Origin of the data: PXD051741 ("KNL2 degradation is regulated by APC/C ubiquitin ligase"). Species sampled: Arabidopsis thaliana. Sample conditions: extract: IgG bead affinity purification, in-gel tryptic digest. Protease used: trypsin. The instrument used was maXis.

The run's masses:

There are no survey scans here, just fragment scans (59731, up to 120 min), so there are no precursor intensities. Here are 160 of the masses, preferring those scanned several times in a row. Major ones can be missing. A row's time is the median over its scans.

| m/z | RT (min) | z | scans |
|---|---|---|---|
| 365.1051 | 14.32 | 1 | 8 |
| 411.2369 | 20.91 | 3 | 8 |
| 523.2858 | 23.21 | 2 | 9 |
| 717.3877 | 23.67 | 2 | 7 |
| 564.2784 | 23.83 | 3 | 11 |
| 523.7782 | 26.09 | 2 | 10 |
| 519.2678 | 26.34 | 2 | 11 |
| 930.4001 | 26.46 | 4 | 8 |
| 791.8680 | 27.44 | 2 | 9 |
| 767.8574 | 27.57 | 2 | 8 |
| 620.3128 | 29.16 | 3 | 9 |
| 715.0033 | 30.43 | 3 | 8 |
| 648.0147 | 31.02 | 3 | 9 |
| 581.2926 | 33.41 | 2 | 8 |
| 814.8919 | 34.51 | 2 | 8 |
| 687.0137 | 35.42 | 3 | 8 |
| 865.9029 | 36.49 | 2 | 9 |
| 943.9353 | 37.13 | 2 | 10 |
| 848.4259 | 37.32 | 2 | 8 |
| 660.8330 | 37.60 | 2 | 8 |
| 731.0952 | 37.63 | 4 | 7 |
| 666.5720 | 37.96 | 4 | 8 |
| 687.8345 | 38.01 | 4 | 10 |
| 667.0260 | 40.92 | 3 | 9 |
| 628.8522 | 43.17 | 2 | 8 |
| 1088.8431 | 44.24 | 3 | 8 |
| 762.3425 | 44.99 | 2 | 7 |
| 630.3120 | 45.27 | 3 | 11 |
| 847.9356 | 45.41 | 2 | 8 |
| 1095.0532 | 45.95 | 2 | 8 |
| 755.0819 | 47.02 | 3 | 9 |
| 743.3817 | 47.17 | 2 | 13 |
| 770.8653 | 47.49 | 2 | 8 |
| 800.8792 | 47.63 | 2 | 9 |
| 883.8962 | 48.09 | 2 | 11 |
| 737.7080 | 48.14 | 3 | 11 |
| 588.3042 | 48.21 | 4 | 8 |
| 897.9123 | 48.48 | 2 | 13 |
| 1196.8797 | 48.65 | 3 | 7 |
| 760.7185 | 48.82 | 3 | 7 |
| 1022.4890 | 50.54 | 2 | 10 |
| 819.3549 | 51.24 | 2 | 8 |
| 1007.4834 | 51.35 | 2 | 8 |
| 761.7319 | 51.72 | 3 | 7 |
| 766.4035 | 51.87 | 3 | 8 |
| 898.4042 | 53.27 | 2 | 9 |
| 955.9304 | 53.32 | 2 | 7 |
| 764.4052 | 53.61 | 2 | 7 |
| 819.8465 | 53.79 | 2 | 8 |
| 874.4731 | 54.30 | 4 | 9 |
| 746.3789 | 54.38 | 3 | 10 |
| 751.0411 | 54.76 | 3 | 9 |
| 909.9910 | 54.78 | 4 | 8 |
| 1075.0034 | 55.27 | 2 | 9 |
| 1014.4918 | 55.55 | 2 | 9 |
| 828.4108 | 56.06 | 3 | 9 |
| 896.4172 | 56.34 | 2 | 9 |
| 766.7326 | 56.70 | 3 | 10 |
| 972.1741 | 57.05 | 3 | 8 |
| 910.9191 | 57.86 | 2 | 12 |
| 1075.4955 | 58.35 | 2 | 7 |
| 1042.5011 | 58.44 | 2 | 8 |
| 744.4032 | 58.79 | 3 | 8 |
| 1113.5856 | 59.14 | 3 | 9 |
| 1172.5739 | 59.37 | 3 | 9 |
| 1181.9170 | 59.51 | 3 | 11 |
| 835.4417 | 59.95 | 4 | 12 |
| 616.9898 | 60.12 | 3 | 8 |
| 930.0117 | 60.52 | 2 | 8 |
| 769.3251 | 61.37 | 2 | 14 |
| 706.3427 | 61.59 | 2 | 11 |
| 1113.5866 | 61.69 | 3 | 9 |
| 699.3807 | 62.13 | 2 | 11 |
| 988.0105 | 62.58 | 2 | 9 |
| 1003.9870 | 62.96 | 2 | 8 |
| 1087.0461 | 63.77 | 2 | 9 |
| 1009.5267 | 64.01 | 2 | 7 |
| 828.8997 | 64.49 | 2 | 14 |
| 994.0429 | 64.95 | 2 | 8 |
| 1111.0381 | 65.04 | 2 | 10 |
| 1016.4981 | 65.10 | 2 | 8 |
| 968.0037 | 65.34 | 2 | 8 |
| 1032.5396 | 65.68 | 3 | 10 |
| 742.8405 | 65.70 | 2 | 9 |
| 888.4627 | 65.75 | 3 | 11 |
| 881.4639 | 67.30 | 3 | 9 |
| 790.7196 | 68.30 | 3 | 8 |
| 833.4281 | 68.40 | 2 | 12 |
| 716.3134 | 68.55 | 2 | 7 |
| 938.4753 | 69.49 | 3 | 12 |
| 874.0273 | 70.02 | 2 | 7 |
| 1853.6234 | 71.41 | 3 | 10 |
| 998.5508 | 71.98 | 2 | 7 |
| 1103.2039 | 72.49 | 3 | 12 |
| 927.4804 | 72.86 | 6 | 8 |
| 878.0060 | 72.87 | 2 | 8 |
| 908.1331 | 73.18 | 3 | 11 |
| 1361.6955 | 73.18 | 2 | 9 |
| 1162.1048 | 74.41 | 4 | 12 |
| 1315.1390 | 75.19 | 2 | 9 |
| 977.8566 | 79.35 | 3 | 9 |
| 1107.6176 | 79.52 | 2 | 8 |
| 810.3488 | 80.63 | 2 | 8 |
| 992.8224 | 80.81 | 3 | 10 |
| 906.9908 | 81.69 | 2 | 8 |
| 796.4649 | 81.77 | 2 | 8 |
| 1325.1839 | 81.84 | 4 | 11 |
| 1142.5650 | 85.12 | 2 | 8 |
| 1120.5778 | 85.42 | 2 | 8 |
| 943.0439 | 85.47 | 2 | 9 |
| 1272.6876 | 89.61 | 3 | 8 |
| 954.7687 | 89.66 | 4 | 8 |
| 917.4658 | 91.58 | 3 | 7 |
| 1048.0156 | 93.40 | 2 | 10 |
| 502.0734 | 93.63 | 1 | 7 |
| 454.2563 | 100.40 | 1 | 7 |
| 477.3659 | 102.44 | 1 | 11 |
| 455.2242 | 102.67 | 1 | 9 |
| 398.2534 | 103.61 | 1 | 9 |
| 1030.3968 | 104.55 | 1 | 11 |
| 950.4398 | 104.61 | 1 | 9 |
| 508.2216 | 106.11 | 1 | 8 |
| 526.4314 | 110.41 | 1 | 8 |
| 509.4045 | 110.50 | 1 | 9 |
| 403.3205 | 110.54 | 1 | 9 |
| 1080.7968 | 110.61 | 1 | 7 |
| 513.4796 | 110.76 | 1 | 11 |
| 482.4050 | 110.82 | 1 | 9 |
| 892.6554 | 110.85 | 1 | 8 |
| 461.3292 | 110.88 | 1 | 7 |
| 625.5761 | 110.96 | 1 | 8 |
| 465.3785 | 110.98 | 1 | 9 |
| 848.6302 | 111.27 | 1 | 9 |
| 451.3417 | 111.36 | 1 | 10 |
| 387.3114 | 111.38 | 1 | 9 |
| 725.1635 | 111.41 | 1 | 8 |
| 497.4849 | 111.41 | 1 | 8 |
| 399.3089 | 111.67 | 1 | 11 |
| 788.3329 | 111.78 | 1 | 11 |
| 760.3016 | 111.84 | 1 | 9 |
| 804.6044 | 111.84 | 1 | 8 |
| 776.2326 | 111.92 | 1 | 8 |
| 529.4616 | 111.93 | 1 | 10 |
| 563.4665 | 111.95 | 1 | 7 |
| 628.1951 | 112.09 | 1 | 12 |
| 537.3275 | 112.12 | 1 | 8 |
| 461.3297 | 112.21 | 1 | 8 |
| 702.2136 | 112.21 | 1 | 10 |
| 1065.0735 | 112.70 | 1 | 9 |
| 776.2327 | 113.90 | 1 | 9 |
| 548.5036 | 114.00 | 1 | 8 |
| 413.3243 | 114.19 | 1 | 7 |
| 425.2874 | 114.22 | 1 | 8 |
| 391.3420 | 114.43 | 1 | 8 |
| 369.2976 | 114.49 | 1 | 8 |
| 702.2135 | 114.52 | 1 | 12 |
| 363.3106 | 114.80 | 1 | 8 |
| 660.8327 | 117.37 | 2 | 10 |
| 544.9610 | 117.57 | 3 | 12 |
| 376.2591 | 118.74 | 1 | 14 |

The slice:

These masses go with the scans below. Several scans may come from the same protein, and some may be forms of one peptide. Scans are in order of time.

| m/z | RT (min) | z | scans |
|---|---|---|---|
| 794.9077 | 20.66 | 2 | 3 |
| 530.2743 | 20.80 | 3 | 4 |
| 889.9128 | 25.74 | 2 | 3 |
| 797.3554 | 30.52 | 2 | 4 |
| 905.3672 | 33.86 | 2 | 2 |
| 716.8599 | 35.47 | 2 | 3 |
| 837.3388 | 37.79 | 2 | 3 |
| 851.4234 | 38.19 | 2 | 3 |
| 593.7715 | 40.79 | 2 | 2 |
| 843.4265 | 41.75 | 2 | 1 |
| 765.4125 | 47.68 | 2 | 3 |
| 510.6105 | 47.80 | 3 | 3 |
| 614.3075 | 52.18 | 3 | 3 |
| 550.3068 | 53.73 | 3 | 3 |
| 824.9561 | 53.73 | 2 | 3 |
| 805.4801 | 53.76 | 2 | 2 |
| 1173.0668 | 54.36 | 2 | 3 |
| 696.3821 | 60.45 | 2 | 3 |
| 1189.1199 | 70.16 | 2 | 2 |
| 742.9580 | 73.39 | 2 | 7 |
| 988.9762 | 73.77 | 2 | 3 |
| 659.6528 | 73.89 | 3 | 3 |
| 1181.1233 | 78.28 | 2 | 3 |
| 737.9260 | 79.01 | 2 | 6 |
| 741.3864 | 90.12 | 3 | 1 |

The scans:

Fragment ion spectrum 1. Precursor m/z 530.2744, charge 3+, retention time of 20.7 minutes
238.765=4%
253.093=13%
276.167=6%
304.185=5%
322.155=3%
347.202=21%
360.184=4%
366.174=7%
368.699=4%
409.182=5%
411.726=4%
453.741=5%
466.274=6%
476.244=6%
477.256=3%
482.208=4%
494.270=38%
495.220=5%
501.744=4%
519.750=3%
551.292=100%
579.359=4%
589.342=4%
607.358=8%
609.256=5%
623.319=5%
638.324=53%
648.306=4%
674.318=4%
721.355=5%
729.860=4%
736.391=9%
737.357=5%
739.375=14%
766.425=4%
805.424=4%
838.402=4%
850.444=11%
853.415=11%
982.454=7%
Fragment assignments:
276.167  y2
347.202  y3
551.292  y5
638.324  y6
739.375  y7
853.415  y8
982.454  y9
674.318  y12(2+)
494.270  b4
607.358  b5
304.185  b5(2+)
736.391  b6
368.699  b6(2+)
850.444  b7
476.244  b8(2+)
721.355  y7-18
729.860  y13-17(2+)
589.342  b5-18
360.184  b6-17(2+)
466.274  a4
579.359  a5
253.093  int(DH)
366.174  int(DHI)
495.220  int(DHIE)
Rank 1: LKDHIENTSGFATR
Chance of being right: 0.99
Next best: n/a
From: DEAD-box ATP-dependent RNA helicase 26 (RH26, Q9FNM7)

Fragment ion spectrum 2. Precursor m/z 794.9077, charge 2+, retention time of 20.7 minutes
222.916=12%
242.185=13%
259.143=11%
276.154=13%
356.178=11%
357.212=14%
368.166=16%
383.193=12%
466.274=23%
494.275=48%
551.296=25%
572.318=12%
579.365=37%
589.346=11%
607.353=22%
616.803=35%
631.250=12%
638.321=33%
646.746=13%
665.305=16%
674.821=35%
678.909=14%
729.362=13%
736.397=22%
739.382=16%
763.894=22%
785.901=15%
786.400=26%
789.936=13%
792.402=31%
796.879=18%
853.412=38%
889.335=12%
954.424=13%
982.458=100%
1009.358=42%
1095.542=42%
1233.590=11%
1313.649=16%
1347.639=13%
The same neutral mass as scan 1, in a different charge state and at about the same time. Recurring here: that scan's b4, b5, b6, y5, y6, y7, y8 and y9.
Fragment assignments:
551.296  y5
638.321  y6
739.382  y7
853.412  y8
982.458  y9
616.803  y11(2+)
1347.639  y12
242.185  b2
357.212  b3
494.275  b4
607.353  b5
736.397  b6
1095.542  b10
1313.649  b12
259.143  y2-17
665.305  y12-18(2+)
729.362  y13-18(2+)
589.346  b5-18
466.274  a4
579.365  a5
785.901  prec-18(2+)
786.400  prec-17(2+)
Rank 1: LKDHIENTSGFATR
Chance of being right: 0.99
Next best: n/a
From: DEAD-box ATP-dependent RNA helicase 26 (RH26, Q9FNM7)

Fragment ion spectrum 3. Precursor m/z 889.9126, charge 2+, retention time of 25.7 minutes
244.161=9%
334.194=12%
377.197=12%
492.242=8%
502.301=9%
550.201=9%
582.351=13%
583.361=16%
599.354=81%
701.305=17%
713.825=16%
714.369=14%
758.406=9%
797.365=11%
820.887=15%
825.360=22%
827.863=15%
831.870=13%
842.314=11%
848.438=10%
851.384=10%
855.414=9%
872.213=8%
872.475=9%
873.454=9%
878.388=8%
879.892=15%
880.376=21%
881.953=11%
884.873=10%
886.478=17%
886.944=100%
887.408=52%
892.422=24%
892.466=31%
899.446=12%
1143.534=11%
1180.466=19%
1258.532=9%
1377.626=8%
Fragment assignments:
502.301  y4
599.354  y5
714.369  y6
899.446  y8
1143.534  y10
1258.532  y11
797.365  y14(2+)
880.376  b8
1180.466  b11
Rank 1: GKFTSDEDNADPEVVR
Chance of being right: 0.90
Next best: n/a
From: DEAD-box ATP-dependent RNA helicase 26 (RH26, Q9FNM7)

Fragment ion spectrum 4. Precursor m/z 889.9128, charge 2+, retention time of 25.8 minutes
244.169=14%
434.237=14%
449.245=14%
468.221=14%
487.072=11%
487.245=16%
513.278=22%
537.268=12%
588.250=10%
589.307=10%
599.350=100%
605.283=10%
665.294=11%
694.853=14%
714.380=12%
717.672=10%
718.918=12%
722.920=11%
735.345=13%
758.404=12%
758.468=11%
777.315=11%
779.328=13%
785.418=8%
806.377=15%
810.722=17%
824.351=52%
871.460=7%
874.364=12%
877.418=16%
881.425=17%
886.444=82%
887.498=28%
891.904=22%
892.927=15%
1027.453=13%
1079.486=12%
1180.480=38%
The same precursor as scan 3 and at about the same time. The peaks in common include scan 3's b11, y5 and y6.
Fragment assignments:
599.350  y5
714.380  y6
785.418  y7
434.237  b4
1180.480  b11
Rank 1: GKFTSDEDNADPEVVR
Chance of being right: 0.90
Next best: n/a
From: DEAD-box ATP-dependent RNA helicase 26 (RH26, Q9FNM7)

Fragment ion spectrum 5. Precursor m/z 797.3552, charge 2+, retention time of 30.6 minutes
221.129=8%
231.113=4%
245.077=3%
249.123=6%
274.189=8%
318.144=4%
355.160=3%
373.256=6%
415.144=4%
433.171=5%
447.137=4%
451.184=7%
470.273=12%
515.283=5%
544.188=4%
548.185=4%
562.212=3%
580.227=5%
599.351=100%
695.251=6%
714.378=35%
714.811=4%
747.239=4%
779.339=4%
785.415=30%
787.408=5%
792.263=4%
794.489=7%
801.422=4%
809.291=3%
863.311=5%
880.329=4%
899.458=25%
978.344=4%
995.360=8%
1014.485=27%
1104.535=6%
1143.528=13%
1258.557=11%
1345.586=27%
Against scan 3, this peptide measures about 185.11 Da lighter. The peaks in common include scan 3's y5, y6, y8, y10 and y11. Moved by the same mass: scan 3's b8 to 695.251 (b6 here), b11 to 995.360 (b9 here).
Fragment assignments:
274.189  y2
373.256  y3
599.351  y5
714.378  y6
785.415  y7
899.458  y8
1014.485  y9
1143.528  y10
1258.557  y11
1345.586  y12
249.123  b2
451.184  b4
580.227  b5
695.251  b6
809.291  b7
880.329  b8
995.360  b9
714.811  y13-18(2+)
231.113  b2-18
318.144  b3-18
433.171  b4-18
562.212  b5-18
792.263  b7-17
863.311  b8-17
221.129  a2
245.077  int(DE)
447.137  int(SDED)
Rank 1: FTSDEDNADPEVVR
Chance of being right: 0.99
Next best: n/a
From: DEAD-box ATP-dependent RNA helicase 26 (RH26, Q9FNM7)

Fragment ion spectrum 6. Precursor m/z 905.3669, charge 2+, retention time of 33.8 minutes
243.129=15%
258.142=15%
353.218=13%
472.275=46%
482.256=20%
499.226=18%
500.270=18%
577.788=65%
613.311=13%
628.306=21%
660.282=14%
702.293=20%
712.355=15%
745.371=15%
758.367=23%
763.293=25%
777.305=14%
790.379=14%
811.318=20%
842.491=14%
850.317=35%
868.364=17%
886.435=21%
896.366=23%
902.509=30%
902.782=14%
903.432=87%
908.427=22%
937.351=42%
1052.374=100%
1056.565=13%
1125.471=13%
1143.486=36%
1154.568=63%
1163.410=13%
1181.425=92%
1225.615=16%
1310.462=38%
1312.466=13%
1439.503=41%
Fragment assignments:
763.293  y6
850.317  y7
937.351  y8
1052.374  y9
1181.425  y10
1310.462  y11
1439.503  y12
258.142  b3
500.270  b5
758.367  b7
1163.410  y10-18
811.318  y14-18(2+)
353.218  b4-18
482.256  b5-18
472.275  a5
896.366  prec-18(2+)
Rank 1: GLSLEEEDSSDDDENR
Chance of being right: 0.99
Next best: n/a
From: DEAD-box ATP-dependent RNA helicase 26 (RH26, Q9FNM7)

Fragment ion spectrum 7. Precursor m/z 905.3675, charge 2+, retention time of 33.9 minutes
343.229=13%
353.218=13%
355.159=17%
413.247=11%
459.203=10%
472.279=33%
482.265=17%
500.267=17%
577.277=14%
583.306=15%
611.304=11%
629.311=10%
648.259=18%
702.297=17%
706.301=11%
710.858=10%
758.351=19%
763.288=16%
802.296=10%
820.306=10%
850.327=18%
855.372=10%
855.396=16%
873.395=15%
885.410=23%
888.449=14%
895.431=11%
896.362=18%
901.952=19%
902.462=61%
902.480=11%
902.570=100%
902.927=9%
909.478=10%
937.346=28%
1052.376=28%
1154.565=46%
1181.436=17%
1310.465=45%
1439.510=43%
Same precursor as scan 6 and at about the same time. The peaks in common include that scan's b7, y6, y7, y8, y9, y10, y11 and y12.
Fragment assignments:
648.259  y5
763.288  y6
850.327  y7
937.346  y8
1052.376  y9
1181.436  y10
1310.465  y11
1439.510  y12
820.306  y14(2+)
500.267  b5
629.311  b6
758.351  b7
873.395  b8
353.218  b4-18
482.265  b5-18
611.304  b6-18
855.372  b8-18
472.279  a5
896.362  prec-18(2+)
Rank 1: GLSLEEEDSSDDDENR
Chance of being right: 0.99
Next best: n/a
From: DEAD-box ATP-dependent RNA helicase 26 (RH26, Q9FNM7)

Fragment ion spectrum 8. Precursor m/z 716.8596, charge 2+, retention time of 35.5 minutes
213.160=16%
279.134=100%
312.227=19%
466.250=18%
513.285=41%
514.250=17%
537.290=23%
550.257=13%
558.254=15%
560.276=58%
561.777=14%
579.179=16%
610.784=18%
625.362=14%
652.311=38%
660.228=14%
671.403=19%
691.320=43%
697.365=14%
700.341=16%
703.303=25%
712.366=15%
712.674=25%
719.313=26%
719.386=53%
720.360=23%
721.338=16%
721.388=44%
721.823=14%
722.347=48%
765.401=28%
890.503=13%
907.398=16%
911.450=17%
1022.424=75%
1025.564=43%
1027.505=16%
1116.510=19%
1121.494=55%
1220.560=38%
Fragment assignments:
560.276  y6
691.320  y7
907.398  y9
1022.424  y10
1121.494  y11
1220.560  y12
610.784  y12(2+)
213.160  b2
312.227  b3
Rank 1: IVVVDSEMPSGGSR
Chance of being right: 0.90
Next best: n/a
From: Phospholipase D alpha 2 (PLDALPHA2, Q9SSQ9)

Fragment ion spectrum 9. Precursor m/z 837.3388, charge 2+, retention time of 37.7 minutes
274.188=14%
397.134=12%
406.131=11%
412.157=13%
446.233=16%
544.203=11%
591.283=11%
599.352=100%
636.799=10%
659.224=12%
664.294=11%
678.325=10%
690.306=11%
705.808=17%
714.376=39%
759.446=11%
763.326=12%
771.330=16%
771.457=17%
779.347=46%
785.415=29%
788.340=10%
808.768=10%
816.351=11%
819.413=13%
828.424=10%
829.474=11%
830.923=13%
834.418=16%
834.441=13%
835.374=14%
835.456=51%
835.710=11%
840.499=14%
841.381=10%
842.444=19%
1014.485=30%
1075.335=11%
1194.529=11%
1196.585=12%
Against scan 5, the neutral mass is about 79.97 Da heavier. Recurring here: that scan's y2, y5, y6, y7 and y9. Moved by the same mass: scan 5's b9 to 1075.335.
Fragment assignments:
274.188  y2
599.352  y5
714.376  y6
785.415  y7
1014.485  y9
1075.335  b9
664.294  y12-98(2+)
Rank 1: FTS[+79.9663]DEDNADPEVVR
Chance of being right: 0.80
Next best: n/a
From: DEAD-box ATP-dependent RNA helicase 26 (RH26, Q9FNM7), if the peptide is right

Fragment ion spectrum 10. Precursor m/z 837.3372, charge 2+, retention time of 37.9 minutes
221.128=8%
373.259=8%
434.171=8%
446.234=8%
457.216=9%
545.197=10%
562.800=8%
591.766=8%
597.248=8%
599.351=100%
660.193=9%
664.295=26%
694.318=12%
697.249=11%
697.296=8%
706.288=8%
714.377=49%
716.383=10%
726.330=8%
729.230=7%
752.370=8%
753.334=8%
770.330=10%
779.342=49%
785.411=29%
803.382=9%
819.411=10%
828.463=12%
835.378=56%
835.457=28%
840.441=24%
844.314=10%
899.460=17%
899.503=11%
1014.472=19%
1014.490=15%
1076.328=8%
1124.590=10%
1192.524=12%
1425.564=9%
Compared with scan 5, the neutral mass is about 79.96 Da heavier. The peaks in common include scan 5's y3, y5, y6, y7, y8 and y9. Moved by the same mass: scan 5's b5 to 660.193, y12 to 1425.564.
Fragment assignments:
373.259  y3
599.351  y5
714.377  y6
785.411  y7
899.460  y8
1014.490  y9
1425.564  y12
660.193  b5
664.295  y12-98(2+)
221.128  a2
Rank 1: FTS[+79.9663]DEDNADPEVVR
Chance of being right: 0.95
Next best: n/a
From: DEAD-box ATP-dependent RNA helicase 26 (RH26, Q9FNM7)

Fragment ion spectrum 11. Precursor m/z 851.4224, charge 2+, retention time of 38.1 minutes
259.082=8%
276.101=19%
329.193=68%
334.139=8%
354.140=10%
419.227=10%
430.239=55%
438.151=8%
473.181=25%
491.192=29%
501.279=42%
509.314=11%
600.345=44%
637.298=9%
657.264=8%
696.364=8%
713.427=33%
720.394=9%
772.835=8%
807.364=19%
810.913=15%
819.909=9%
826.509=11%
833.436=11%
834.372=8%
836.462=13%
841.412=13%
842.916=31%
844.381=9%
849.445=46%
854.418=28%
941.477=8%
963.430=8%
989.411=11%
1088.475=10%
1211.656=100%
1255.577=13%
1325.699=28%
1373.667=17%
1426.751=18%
Fragment assignments:
329.193  y3
430.239  y4
501.279  y5
600.345  y6
713.427  y7
826.509  y8
1211.656  y11
1325.699  y12
1426.751  y13
276.101  b2
491.192  b4
989.411  b8
1373.667  b12
473.181  b4-18
1255.577  b11-17
842.916  prec-17(2+)
Rank 1: M[+15.9949]QTNPC[+57.0215]QILVATPGR
Chance of being right: 0.99
Next best: n/a
From: DEAD-box ATP-dependent RNA helicase 26 (RH26, Q9FNM7) (or a close relative)

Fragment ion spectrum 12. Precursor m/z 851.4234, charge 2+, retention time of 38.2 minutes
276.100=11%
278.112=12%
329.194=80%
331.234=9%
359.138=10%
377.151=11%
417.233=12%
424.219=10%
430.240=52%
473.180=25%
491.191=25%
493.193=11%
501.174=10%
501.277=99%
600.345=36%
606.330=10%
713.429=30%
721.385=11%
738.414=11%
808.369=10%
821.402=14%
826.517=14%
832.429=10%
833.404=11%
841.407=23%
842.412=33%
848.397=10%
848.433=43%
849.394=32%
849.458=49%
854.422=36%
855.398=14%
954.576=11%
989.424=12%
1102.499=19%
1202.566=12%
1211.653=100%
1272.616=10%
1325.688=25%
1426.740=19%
Same precursor as scan 11 and at about the same time. Recurring here: that scan's y4, y5, y6, y7, y8, y11, y12 and y13.
Fragment assignments:
329.194  y3
430.240  y4
501.277  y5
600.345  y6
713.429  y7
826.517  y8
954.576  y9
1211.653  y11
606.330  y11(2+)
1325.688  y12
1426.740  y13
276.100  b2
377.151  b3
491.191  b4
989.424  b8
1102.499  b9
1272.616  b11
359.138  b3-18
473.180  b4-18
842.412  prec-18(2+)
Rank 1: M[+15.9949]QTNPC[+57.0215]QILVATPGR
Chance of being right: 0.99
Next best: n/a
From: DEAD-box ATP-dependent RNA helicase 26 (RH26, Q9FNM7) (or a close relative)

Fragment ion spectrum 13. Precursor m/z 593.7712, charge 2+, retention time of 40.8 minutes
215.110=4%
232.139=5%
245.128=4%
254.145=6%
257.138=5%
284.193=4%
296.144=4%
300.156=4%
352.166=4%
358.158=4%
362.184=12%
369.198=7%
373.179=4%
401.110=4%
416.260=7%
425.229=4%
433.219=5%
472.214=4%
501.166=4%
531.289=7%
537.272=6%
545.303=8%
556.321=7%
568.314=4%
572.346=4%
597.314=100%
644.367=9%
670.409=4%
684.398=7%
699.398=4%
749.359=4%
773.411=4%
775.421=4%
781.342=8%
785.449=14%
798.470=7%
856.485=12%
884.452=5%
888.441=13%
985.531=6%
Fragment assignments:
232.139  y2
369.198  y3
884.452  y7
215.110  y2-17
352.166  y3-17
Rank 1: [+42.0106]-MEEC[+57.0215]LLHGR
Chance of being right: 0.40
Next best: n/a
From: Phospholipase D alpha 2 (PLDALPHA2, Q9SSQ9), if the peptide is right

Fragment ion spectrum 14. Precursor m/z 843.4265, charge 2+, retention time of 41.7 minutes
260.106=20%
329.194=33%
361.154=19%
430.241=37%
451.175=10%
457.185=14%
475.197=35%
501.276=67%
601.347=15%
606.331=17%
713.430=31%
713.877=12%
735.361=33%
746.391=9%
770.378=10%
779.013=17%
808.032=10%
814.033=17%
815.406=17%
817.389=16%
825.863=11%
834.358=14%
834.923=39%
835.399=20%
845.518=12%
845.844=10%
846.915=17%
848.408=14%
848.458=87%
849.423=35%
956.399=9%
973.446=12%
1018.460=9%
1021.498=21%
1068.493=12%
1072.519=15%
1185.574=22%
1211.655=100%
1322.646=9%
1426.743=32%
Relative to scan 11, this peptide measures about 15.99 Da lighter. Shared peaks include scan 11's y3, y4, y5, y7, y11 and y13. Moved by the same mass: that scan's b2 to 260.106, b4 to 475.197.
Fragment assignments:
329.194  y3
430.241  y4
501.276  y5
713.430  y7
1211.655  y11
606.331  y11(2+)
1426.743  y13
713.877  y13(2+)
260.106  b2
361.154  b3
475.197  b4
1185.574  b10
457.185  b4-18
956.399  b8-17
1068.493  b9-18
Rank 1: MQTNPC[+57.0215]QILVATPGR
Chance of being right: 0.99
Next best: n/a
From: DEAD-box ATP-dependent RNA helicase 26 (RH26, Q9FNM7) (or a close relative)

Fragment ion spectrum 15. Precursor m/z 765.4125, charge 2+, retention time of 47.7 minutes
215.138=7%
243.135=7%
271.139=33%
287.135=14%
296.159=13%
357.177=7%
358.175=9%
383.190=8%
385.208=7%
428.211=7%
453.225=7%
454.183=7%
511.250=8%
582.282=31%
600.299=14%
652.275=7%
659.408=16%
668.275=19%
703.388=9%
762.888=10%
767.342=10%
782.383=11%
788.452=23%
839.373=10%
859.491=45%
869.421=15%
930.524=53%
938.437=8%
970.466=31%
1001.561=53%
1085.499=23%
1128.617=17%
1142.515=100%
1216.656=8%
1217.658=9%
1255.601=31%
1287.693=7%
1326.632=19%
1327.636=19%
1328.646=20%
Fragment assignments:
659.408  y6
788.452  y7
859.491  y8
930.524  y9
1001.561  y10
1216.656  y12
1287.693  y13
243.135  b2
600.299  b6
296.159  b3-18
383.190  b4-18
511.250  b5-18
215.138  a2
271.139  int(QAA)
287.135  int(ASQ)
358.175  int(ASQA)
1217.658  y12 iso1
Rank 1: ELASQAAAEANTLLK
Chance of being right: 0.99
Next best: n/a
From: DEAD-box ATP-dependent RNA helicase 26 (RH26, Q9FNM7)

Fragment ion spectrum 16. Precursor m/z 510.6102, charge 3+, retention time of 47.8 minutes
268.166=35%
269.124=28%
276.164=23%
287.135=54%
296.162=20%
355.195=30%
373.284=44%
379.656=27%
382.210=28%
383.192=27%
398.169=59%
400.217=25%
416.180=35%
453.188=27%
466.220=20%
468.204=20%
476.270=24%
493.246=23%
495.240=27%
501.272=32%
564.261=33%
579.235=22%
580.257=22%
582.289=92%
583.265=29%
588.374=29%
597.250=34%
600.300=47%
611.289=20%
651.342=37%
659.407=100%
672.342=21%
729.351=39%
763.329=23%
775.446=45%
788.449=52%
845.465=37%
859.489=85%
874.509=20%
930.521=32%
Same neutral mass as scan 15, at another charge and at about the same time. Shared peaks include scan 15's b6, y6, y7, y8 and y9.
Fragment assignments:
373.284  y3
588.374  y5
659.407  y6
788.449  y7
859.489  y8
930.521  y9
600.300  b6
296.162  b3-18
383.192  b4-18
582.289  b6-18
583.265  b6-17
269.124  int(ASQ-18)
287.135  int(ASQ)
400.217  int(LASQ)
416.180  int(EANT)
Rank 1: ELASQAAAEANTLLK
Chance of being right: 0.90
Next best: n/a
From: DEAD-box ATP-dependent RNA helicase 26 (RH26, Q9FNM7)

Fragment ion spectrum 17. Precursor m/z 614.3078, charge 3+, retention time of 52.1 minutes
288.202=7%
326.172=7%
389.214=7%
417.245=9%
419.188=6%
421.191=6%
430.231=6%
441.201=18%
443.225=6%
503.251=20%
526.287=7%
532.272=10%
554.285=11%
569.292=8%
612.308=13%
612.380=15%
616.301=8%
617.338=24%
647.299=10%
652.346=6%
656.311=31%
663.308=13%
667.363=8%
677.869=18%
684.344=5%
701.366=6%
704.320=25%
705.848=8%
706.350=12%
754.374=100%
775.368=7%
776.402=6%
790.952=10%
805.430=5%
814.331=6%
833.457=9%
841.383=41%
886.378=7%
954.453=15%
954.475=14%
Fragment assignments:
389.214  y3
647.299  y5
704.320  y6
841.383  y7
421.191  y7(2+)
954.453  y8
656.311  y11(2+)
705.848  y12(2+)
754.374  y13(2+)
503.251  y13(3+)
569.292  b10(2+)
776.402  b14(2+)
326.172  int(PVE)
441.201  int(PVED)
554.285  int(PVEDI)
667.363  int(PVEDIL)
706.350  y12(2+) iso1
Rank 1: GYIPVEDILHGEEVDR
Chance of being right: 0.99
Next best: n/a
From: Phospholipase D alpha 2 (PLDALPHA2, Q9SSQ9)

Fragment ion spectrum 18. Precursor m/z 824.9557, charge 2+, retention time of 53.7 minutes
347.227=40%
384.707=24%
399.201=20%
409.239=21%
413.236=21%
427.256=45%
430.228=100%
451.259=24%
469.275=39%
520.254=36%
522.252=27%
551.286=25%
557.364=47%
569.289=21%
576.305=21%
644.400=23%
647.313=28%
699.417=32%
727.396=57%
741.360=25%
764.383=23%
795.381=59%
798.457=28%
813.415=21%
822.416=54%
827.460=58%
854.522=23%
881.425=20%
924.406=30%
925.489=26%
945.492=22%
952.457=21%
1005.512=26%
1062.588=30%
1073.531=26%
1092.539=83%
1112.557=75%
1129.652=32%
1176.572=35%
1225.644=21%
Fragment assignments:
347.227  y3
557.364  y5
644.400  y6
854.522  y8
1129.652  y10
520.254  b4
795.381  b6
1005.512  b8
1092.539  b9
Rank 1: TRFDQFPLSPLSLK
Chance of being right: 0.90
Next best: n/a
From: DEAD-box ATP-dependent RNA helicase 26 (RH26, Q9FNM7)

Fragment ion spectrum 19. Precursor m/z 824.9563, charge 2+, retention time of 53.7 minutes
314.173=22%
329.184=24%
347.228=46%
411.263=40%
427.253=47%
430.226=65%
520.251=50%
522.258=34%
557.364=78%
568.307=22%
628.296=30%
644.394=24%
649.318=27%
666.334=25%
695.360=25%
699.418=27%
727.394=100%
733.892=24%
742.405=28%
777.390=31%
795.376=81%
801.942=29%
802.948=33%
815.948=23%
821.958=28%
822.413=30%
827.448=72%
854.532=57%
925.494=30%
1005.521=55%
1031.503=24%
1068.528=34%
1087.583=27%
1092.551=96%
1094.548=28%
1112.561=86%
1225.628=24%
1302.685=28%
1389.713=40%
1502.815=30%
Same precursor as scan 18 and at about the same time. Recurring here: scan 18's b4, b6, b8, b9, y3, y5, y6 and y8.
Fragment assignments:
347.228  y3
557.364  y5
644.394  y6
854.532  y8
520.251  b4
795.376  b6
1005.521  b8
1092.551  b9
1302.685  b11
1389.713  b12
695.360  b12(2+)
1502.815  b13
815.948  prec-18(2+)
411.263  int(LSPL)
Rank 1: TRFDQFPLSPLSLK
Chance of being right: 0.99
Next best: n/a
From: DEAD-box ATP-dependent RNA helicase 26 (RH26, Q9FNM7)

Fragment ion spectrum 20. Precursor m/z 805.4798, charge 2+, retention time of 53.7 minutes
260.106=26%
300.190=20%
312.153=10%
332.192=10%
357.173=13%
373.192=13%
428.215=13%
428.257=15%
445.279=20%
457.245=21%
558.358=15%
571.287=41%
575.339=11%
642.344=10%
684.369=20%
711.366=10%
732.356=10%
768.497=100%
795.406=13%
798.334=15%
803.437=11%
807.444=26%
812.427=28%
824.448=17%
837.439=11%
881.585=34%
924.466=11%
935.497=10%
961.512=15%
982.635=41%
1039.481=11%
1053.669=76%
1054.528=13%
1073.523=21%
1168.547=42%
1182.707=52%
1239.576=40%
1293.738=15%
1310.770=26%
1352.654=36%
Fragment assignments:
332.192  y3
445.279  y4
558.358  y5
768.497  y7
881.585  y8
982.635  y9
1053.669  y10
1182.707  y11
1310.770  y12
300.190  b3
428.257  b4
1293.738  y12-17
711.366  b7-18
824.448  b8-18
428.215  int(VQEA)
Rank 1: TVVQEATLPLILQGK
Chance of being right: 0.50
Next best: TVVQEATLPIILQGK 0.50
I/L variants: identical fragment masses.
From: DEAD-box ATP-dependent RNA helicase 26 (RH26, Q9FNM7) (or a close relative)

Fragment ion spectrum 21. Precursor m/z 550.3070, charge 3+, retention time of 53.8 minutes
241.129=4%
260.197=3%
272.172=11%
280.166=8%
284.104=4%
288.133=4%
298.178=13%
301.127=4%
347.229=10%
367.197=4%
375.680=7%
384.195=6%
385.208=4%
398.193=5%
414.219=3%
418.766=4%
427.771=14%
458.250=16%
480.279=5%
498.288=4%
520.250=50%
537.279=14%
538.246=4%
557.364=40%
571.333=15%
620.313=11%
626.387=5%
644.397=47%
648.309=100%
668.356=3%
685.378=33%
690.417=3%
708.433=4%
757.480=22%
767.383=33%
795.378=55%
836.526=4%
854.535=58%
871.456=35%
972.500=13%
Same neutral mass as scan 19, at another charge and at about the same time. Recurring here: that scan's b4, b6, y3, y5, y6 and y8.
Fragment assignments:
260.197  y2
347.229  y3
557.364  y5
644.397  y6
757.480  y7
854.535  y8
427.771  y8(2+)
520.250  b4
648.309  b5
795.378  b6
398.193  b6(2+)
626.387  y6-18
836.526  y8-18
418.766  y8-18(2+)
241.129  b2-17
620.313  a5
767.383  a6
280.166  int(PLS-18)
298.178  int(PLS)
385.208  int(SPLS)
Rank 1: TRFDQFPLSPLSLK
Chance of being right: 0.99
Next best: n/a
From: DEAD-box ATP-dependent RNA helicase 26 (RH26, Q9FNM7)

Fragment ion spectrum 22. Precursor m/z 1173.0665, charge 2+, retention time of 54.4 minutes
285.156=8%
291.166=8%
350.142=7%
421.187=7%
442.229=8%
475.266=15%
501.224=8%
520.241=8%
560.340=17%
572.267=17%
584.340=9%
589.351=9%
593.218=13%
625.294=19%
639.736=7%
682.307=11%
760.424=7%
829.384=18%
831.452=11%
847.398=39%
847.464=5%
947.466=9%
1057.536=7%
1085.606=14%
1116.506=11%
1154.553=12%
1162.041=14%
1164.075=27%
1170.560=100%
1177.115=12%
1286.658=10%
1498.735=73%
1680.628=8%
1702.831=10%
Fragment assignments:
291.166  y3
560.340  y6
760.424  y8
831.452  y9
1286.658  y14
1498.735  y16
1702.831  y18
501.224  b6
572.267  b7
847.398  b10
625.294  b8-18
682.307  b9-18
829.384  b10-18
1164.075  prec-18(2+)
Rank 1: SIDGGAAAGFPDSPEAAAEAGLVSGK
Chance of being right: 0.90
Next best: n/a
From: Phospholipase D alpha 2 (PLDALPHA2, Q9SSQ9)

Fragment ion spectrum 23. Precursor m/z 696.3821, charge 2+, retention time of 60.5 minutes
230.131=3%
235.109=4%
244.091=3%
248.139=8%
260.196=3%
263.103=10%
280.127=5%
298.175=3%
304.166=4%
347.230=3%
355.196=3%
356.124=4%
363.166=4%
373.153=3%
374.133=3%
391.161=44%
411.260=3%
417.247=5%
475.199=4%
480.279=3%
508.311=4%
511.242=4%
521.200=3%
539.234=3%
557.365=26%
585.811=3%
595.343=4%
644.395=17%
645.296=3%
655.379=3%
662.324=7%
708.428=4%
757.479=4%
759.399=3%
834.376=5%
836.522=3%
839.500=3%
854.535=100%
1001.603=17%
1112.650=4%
Compared with scan 18, this peptide measures about 257.15 Da lighter. Recurring here: scan 18's y3, y5, y6 and y8. Moved by the same mass: that scan's b4 to 263.103 (b2 here).
Fragment assignments:
260.196  y2
347.230  y3
557.365  y5
644.395  y6
757.479  y7
854.535  y8
1001.603  y9
263.103  b2
391.161  b3
836.522  y8-18
373.153  b3-18
374.133  b3-17
521.200  b4-17
235.109  a2
363.166  a3
244.091  int(DQ)
298.175  int(PLS)
411.260  int(LSPL)
508.311  int(PLSPL)
595.343  int(PLSPLS)
Rank 1: FDQFPLSPLSLK
Chance of being right: 0.99
Next best: n/a
From: DEAD-box ATP-dependent RNA helicase 26 (RH26, Q9FNM7)

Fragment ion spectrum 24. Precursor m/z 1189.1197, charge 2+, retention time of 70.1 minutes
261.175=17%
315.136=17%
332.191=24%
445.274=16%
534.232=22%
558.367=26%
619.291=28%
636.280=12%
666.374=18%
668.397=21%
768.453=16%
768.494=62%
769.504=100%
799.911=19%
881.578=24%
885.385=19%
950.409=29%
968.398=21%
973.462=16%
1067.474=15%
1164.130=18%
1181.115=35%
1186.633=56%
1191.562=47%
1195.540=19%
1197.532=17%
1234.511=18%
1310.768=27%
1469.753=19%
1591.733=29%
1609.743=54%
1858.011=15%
Fragment assignments:
332.191  y3
445.274  y4
558.367  y5
768.494  y7
881.578  y8
1310.768  y12
1858.011  y17
968.398  b9
1067.474  b10
1195.540  b11
1609.743  b15
950.409  b9-18
1591.733  b15-18
Rank 1: DAGFETM[+15.9949]TVVQEATLPIILQGK
Chance of being right: 0.90
Next best: n/a
From: DEAD-box ATP-dependent RNA helicase 26 (RH26, Q9FNM7)

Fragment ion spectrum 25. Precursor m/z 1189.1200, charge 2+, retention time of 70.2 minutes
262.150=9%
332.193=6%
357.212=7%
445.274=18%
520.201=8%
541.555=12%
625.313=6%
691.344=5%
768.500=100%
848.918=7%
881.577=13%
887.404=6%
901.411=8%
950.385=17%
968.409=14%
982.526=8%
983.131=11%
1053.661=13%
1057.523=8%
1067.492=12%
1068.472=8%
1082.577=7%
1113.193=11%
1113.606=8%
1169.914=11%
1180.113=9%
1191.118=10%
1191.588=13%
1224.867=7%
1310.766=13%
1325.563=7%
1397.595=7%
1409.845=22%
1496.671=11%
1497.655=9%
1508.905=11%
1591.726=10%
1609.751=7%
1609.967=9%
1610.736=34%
Same precursor as scan 24 and at about the same time. Shared peaks include that scan's b9, b10, b15, y3, y4, y7, y8 and y12.
Fragment assignments:
332.193  y3
445.274  y4
768.500  y7
881.577  y8
1053.661  y10
1310.766  y12
1409.845  y13
1508.905  y14
1609.967  y15
520.201  b5
968.409  b9
1067.492  b10
1496.671  b14
1609.751  b15
950.385  b9-18
1591.726  b15-18
1180.113  prec-18(2+)
Rank 1: DAGFETM[+15.9949]TVVQEATLPIILQGK
Chance of being right: 0.90
Next best: n/a
From: DEAD-box ATP-dependent RNA helicase 26 (RH26, Q9FNM7)

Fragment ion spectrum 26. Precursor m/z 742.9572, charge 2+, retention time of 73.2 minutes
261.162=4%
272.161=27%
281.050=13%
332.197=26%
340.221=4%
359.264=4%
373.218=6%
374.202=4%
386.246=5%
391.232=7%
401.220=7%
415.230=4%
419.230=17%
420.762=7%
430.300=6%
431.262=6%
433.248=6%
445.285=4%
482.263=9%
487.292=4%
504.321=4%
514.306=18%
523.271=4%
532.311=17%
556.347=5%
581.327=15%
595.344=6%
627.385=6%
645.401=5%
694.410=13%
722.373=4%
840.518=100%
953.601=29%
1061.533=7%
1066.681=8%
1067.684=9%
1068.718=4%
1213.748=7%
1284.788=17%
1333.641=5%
Fragment assignments:
359.264  y3
430.300  y4
840.518  y8
420.762  y8(2+)
953.601  y9
1066.681  y10
1213.748  y11
1284.788  y12
272.161  b3
419.230  b4
532.311  b5
645.401  b6
401.220  b4-18
514.306  b5-18
627.385  b6-18
391.232  a4
332.197  int(AFL)
431.262  int(VAFL)
482.263  int(PAIEA)
581.327  int(PAIEAV)
1067.684  y10 iso1
Rank 1: TVAFLLPAIEAVIK
Chance of being right: 0.99
Next best: n/a
From: DEAD-box ATP-dependent RNA helicase 26 (RH26, Q9FNM7)

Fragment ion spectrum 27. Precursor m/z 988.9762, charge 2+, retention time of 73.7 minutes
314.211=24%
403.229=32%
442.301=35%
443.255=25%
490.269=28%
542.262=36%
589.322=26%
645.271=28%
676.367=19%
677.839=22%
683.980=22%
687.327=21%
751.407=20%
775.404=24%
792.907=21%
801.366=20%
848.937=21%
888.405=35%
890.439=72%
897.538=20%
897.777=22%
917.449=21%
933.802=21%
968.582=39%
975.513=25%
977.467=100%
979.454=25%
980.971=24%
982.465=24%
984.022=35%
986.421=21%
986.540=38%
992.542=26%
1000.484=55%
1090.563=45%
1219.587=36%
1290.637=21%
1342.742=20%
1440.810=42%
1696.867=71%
Fragment assignments:
403.229  y3
490.269  y4
589.322  y5
775.404  y6
890.439  y7
977.467  y8
1090.563  y9
1219.587  y10
1290.637  y11
314.211  b3
443.255  b4
687.327  b6
1000.484  b9
982.465  b9-18
Rank 1: SLIEDEAELSDWVSDLR
Chance of being right: 0.99
Next best: n/a
From: DEAD-box ATP-dependent RNA helicase 26 (RH26, Q9FNM7)

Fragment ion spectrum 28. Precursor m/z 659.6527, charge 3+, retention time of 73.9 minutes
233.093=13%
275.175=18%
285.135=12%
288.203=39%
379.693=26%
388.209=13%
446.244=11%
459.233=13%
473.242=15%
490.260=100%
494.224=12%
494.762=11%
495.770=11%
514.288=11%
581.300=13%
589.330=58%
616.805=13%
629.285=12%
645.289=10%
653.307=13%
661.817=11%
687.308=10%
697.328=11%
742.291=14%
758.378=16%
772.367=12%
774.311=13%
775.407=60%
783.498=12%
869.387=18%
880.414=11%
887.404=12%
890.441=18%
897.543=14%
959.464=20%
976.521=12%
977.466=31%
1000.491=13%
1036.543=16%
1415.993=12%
The same neutral mass as scan 27, in a different charge state and at about the same time. The peaks in common include that scan's b9, y4, y5, y6, y7 and y8.
Fragment assignments:
288.203  y2
490.260  y4
589.330  y5
775.407  y6
388.209  y6(2+)
890.441  y7
977.466  y8
687.308  b6
887.404  b8
1000.491  b9
473.242  y4-17
758.378  y6-17
379.693  y6-17(2+)
959.464  y8-18
880.414  y15-17(2+)
869.387  b8-18
Rank 1: SLIEDEAELSDWVSDLR
Chance of being right: 0.99
Next best: n/a
From: DEAD-box ATP-dependent RNA helicase 26 (RH26, Q9FNM7)

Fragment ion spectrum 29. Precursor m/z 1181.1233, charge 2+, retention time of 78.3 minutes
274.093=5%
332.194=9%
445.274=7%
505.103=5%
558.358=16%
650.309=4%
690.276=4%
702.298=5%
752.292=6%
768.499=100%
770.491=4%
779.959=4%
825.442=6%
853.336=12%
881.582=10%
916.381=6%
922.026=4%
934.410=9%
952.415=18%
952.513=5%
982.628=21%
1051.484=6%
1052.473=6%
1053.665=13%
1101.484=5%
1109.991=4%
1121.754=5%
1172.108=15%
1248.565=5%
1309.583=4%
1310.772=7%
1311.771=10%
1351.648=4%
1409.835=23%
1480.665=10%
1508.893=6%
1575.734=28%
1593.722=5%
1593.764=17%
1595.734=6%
Relative to scan 24, the neutral mass is about 15.99 Da lighter. Shared peaks include scan 24's y3, y4, y5, y7, y8 and y12. Moved by the same mass: that scan's b9 to 952.415, b10 to 1051.484, b15 to 1593.764.
Fragment assignments:
332.194  y3
445.274  y4
558.358  y5
768.499  y7
881.582  y8
982.628  y9
1053.665  y10
1310.772  y12
1409.835  y13
1508.893  y14
752.292  b7
853.336  b8
952.415  b9
1051.484  b10
1480.665  b14
1593.764  b15
934.410  b9-18
1575.734  b15-18
1172.108  prec-18(2+)
1311.771  y12 iso1
Rank 1: DAGFETMTVVQEATLPIILQGK
Chance of being right: 0.99
Next best: n/a
From: DEAD-box ATP-dependent RNA helicase 26 (RH26, Q9FNM7)

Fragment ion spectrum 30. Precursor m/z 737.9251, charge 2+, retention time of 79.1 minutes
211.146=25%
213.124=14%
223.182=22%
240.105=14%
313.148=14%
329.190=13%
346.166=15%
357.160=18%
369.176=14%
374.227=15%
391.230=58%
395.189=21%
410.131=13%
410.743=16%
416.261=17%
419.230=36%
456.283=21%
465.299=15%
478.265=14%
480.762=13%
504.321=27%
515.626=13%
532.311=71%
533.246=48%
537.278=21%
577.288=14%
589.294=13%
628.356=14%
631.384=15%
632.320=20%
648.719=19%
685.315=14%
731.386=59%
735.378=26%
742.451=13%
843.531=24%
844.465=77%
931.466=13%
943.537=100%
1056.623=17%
Fragment assignments:
533.246  y4
632.320  y5
731.386  y6
844.465  y7
943.537  y8
1056.623  y9
419.230  b4
532.311  b5
631.384  b6
843.531  b8
391.230  a4
357.160  int(VC[+57.0215]P)
Rank 1: [-17.0265]-QPPIIVLVVC[+57.0215]PTR
Chance of being right: 0.99
Next best: n/a
From: DEAD-box ATP-dependent RNA helicase 26 (RH26, Q9FNM7)

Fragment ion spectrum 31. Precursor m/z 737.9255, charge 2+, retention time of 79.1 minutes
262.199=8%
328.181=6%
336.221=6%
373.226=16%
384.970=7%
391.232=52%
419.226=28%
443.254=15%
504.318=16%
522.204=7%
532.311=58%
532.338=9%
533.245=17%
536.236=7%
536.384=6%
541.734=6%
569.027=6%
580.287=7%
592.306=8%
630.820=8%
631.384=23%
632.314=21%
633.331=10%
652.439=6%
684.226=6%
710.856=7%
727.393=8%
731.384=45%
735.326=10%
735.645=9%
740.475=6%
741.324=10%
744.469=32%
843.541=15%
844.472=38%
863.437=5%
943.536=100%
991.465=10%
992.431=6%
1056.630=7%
Same precursor as scan 30 and at about the same time. Recurring here: that scan's b6, b8, y4, y5, y6, y7, y8 and y9.
Fragment assignments:
373.226  y3
533.245  y4
632.314  y5
731.384  y6
844.472  y7
943.536  y8
1056.630  y9
419.226  b4
532.311  b5
631.384  b6
744.469  b7
843.541  b8
391.232  a4
504.318  a5
536.384  int(PIIVL)
Rank 1: [-17.0265]-QPPIIVLVVC[+57.0215]PTR
Chance of being right: 0.99
Next best: n/a
From: DEAD-box ATP-dependent RNA helicase 26 (RH26, Q9FNM7)

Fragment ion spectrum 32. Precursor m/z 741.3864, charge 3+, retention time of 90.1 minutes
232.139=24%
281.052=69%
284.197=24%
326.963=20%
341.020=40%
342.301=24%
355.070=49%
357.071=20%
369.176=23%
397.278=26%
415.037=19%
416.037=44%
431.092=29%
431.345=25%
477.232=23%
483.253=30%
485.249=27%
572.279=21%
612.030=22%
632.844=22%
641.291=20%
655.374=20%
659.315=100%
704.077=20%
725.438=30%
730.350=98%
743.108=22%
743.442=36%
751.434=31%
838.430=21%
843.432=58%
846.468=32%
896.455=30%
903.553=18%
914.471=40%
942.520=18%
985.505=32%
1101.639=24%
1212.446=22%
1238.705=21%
Fragment assignments: nothing assigned
Rank 1: none found
Part of the spectrum fits: ALVIVEDTNAVLAALASSFYR, 3+, precursor 741.74. Ions: b3 284.197, b4 397.278, y3 485.249, y4 572.279, y5 659.315, y6 730.350, y7 843.432, y8 914.471, y9 985.505, b12 1238.705

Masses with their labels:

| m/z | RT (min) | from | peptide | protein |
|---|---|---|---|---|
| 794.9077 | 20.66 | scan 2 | LKDHIENTSGFATR | RH26 |
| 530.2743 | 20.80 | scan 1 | LKDHIENTSGFATR | RH26 |
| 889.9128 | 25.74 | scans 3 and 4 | GKFTSDEDNADPEVVR | RH26 |
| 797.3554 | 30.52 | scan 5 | FTSDEDNADPEVVR | RH26 |
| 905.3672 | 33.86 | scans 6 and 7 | GLSLEEEDSSDDDENR | RH26 |
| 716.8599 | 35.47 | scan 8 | IVVVDSEMPSGGSR | PLDALPHA2 |
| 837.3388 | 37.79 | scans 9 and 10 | FTS[+79.9663]DEDNADPEVVR | RH26 |
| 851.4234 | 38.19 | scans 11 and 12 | M[+15.9949]QTNPC[+57.0215]QILVATPGR | RH26 (or a close relative) |
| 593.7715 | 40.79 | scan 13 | [+42.0106]-MEEC[+57.0215]LLHGR (only a guess) | PLDALPHA2, if the peptide is right |
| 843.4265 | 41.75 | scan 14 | MQTNPC[+57.0215]QILVATPGR | RH26 (or a close relative) |
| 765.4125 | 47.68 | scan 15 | ELASQAAAEANTLLK | RH26 |
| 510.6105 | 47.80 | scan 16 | ELASQAAAEANTLLK | RH26 |
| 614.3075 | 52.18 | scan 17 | GYIPVEDILHGEEVDR | PLDALPHA2 |
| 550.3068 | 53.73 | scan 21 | TRFDQFPLSPLSLK | RH26 |
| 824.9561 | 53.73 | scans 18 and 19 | TRFDQFPLSPLSLK | RH26 |
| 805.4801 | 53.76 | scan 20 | TVVQEATLPLILQGK (I or L uncertain) | RH26 (or a close relative) |
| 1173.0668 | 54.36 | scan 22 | SIDGGAAAGFPDSPEAAAEAGLVSGK | PLDALPHA2 |
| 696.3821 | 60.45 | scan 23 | FDQFPLSPLSLK | RH26 |
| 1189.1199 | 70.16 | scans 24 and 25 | DAGFETM[+15.9949]TVVQEATLPIILQGK | RH26 |
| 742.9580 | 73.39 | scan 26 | TVAFLLPAIEAVIK | RH26 |
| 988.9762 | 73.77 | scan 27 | SLIEDEAELSDWVSDLR | RH26 |
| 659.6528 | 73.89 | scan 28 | SLIEDEAELSDWVSDLR | RH26 |
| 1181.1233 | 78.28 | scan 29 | DAGFETMTVVQEATLPIILQGK | RH26 |
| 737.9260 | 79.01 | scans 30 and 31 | [-17.0265]-QPPIIVLVVC[+57.0215]PTR | RH26 |
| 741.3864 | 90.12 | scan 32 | no label | - |

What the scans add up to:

- Scans 1, 2, 3, 4, 5, 6, 7, 10, 11, 12, 14, 15, 16, 18, 19, 20, 21, 23, 24, 25, 26, 27, 28, 29, 30 and 31: 13 peptides of DEAD-box ATP-dependent RNA helicase 26 (RH26, Q9FNM7). These scans cover residues 84-100, 106-121, 312-327, 382-395, 399-420, 433-446, 456-483 and 506-534 of its 850 residues. 2 of the peptides could also come from a close relative. Scan 9 may belong here too.
- Scans 8, 17 and 22: 3 peptides of Phospholipase D alpha 2 (PLDALPHA2, Q9SSQ9). These scans cover residues 109-124, 335-348 and 468-493 of its 810 residues. Scan 13 may belong here too.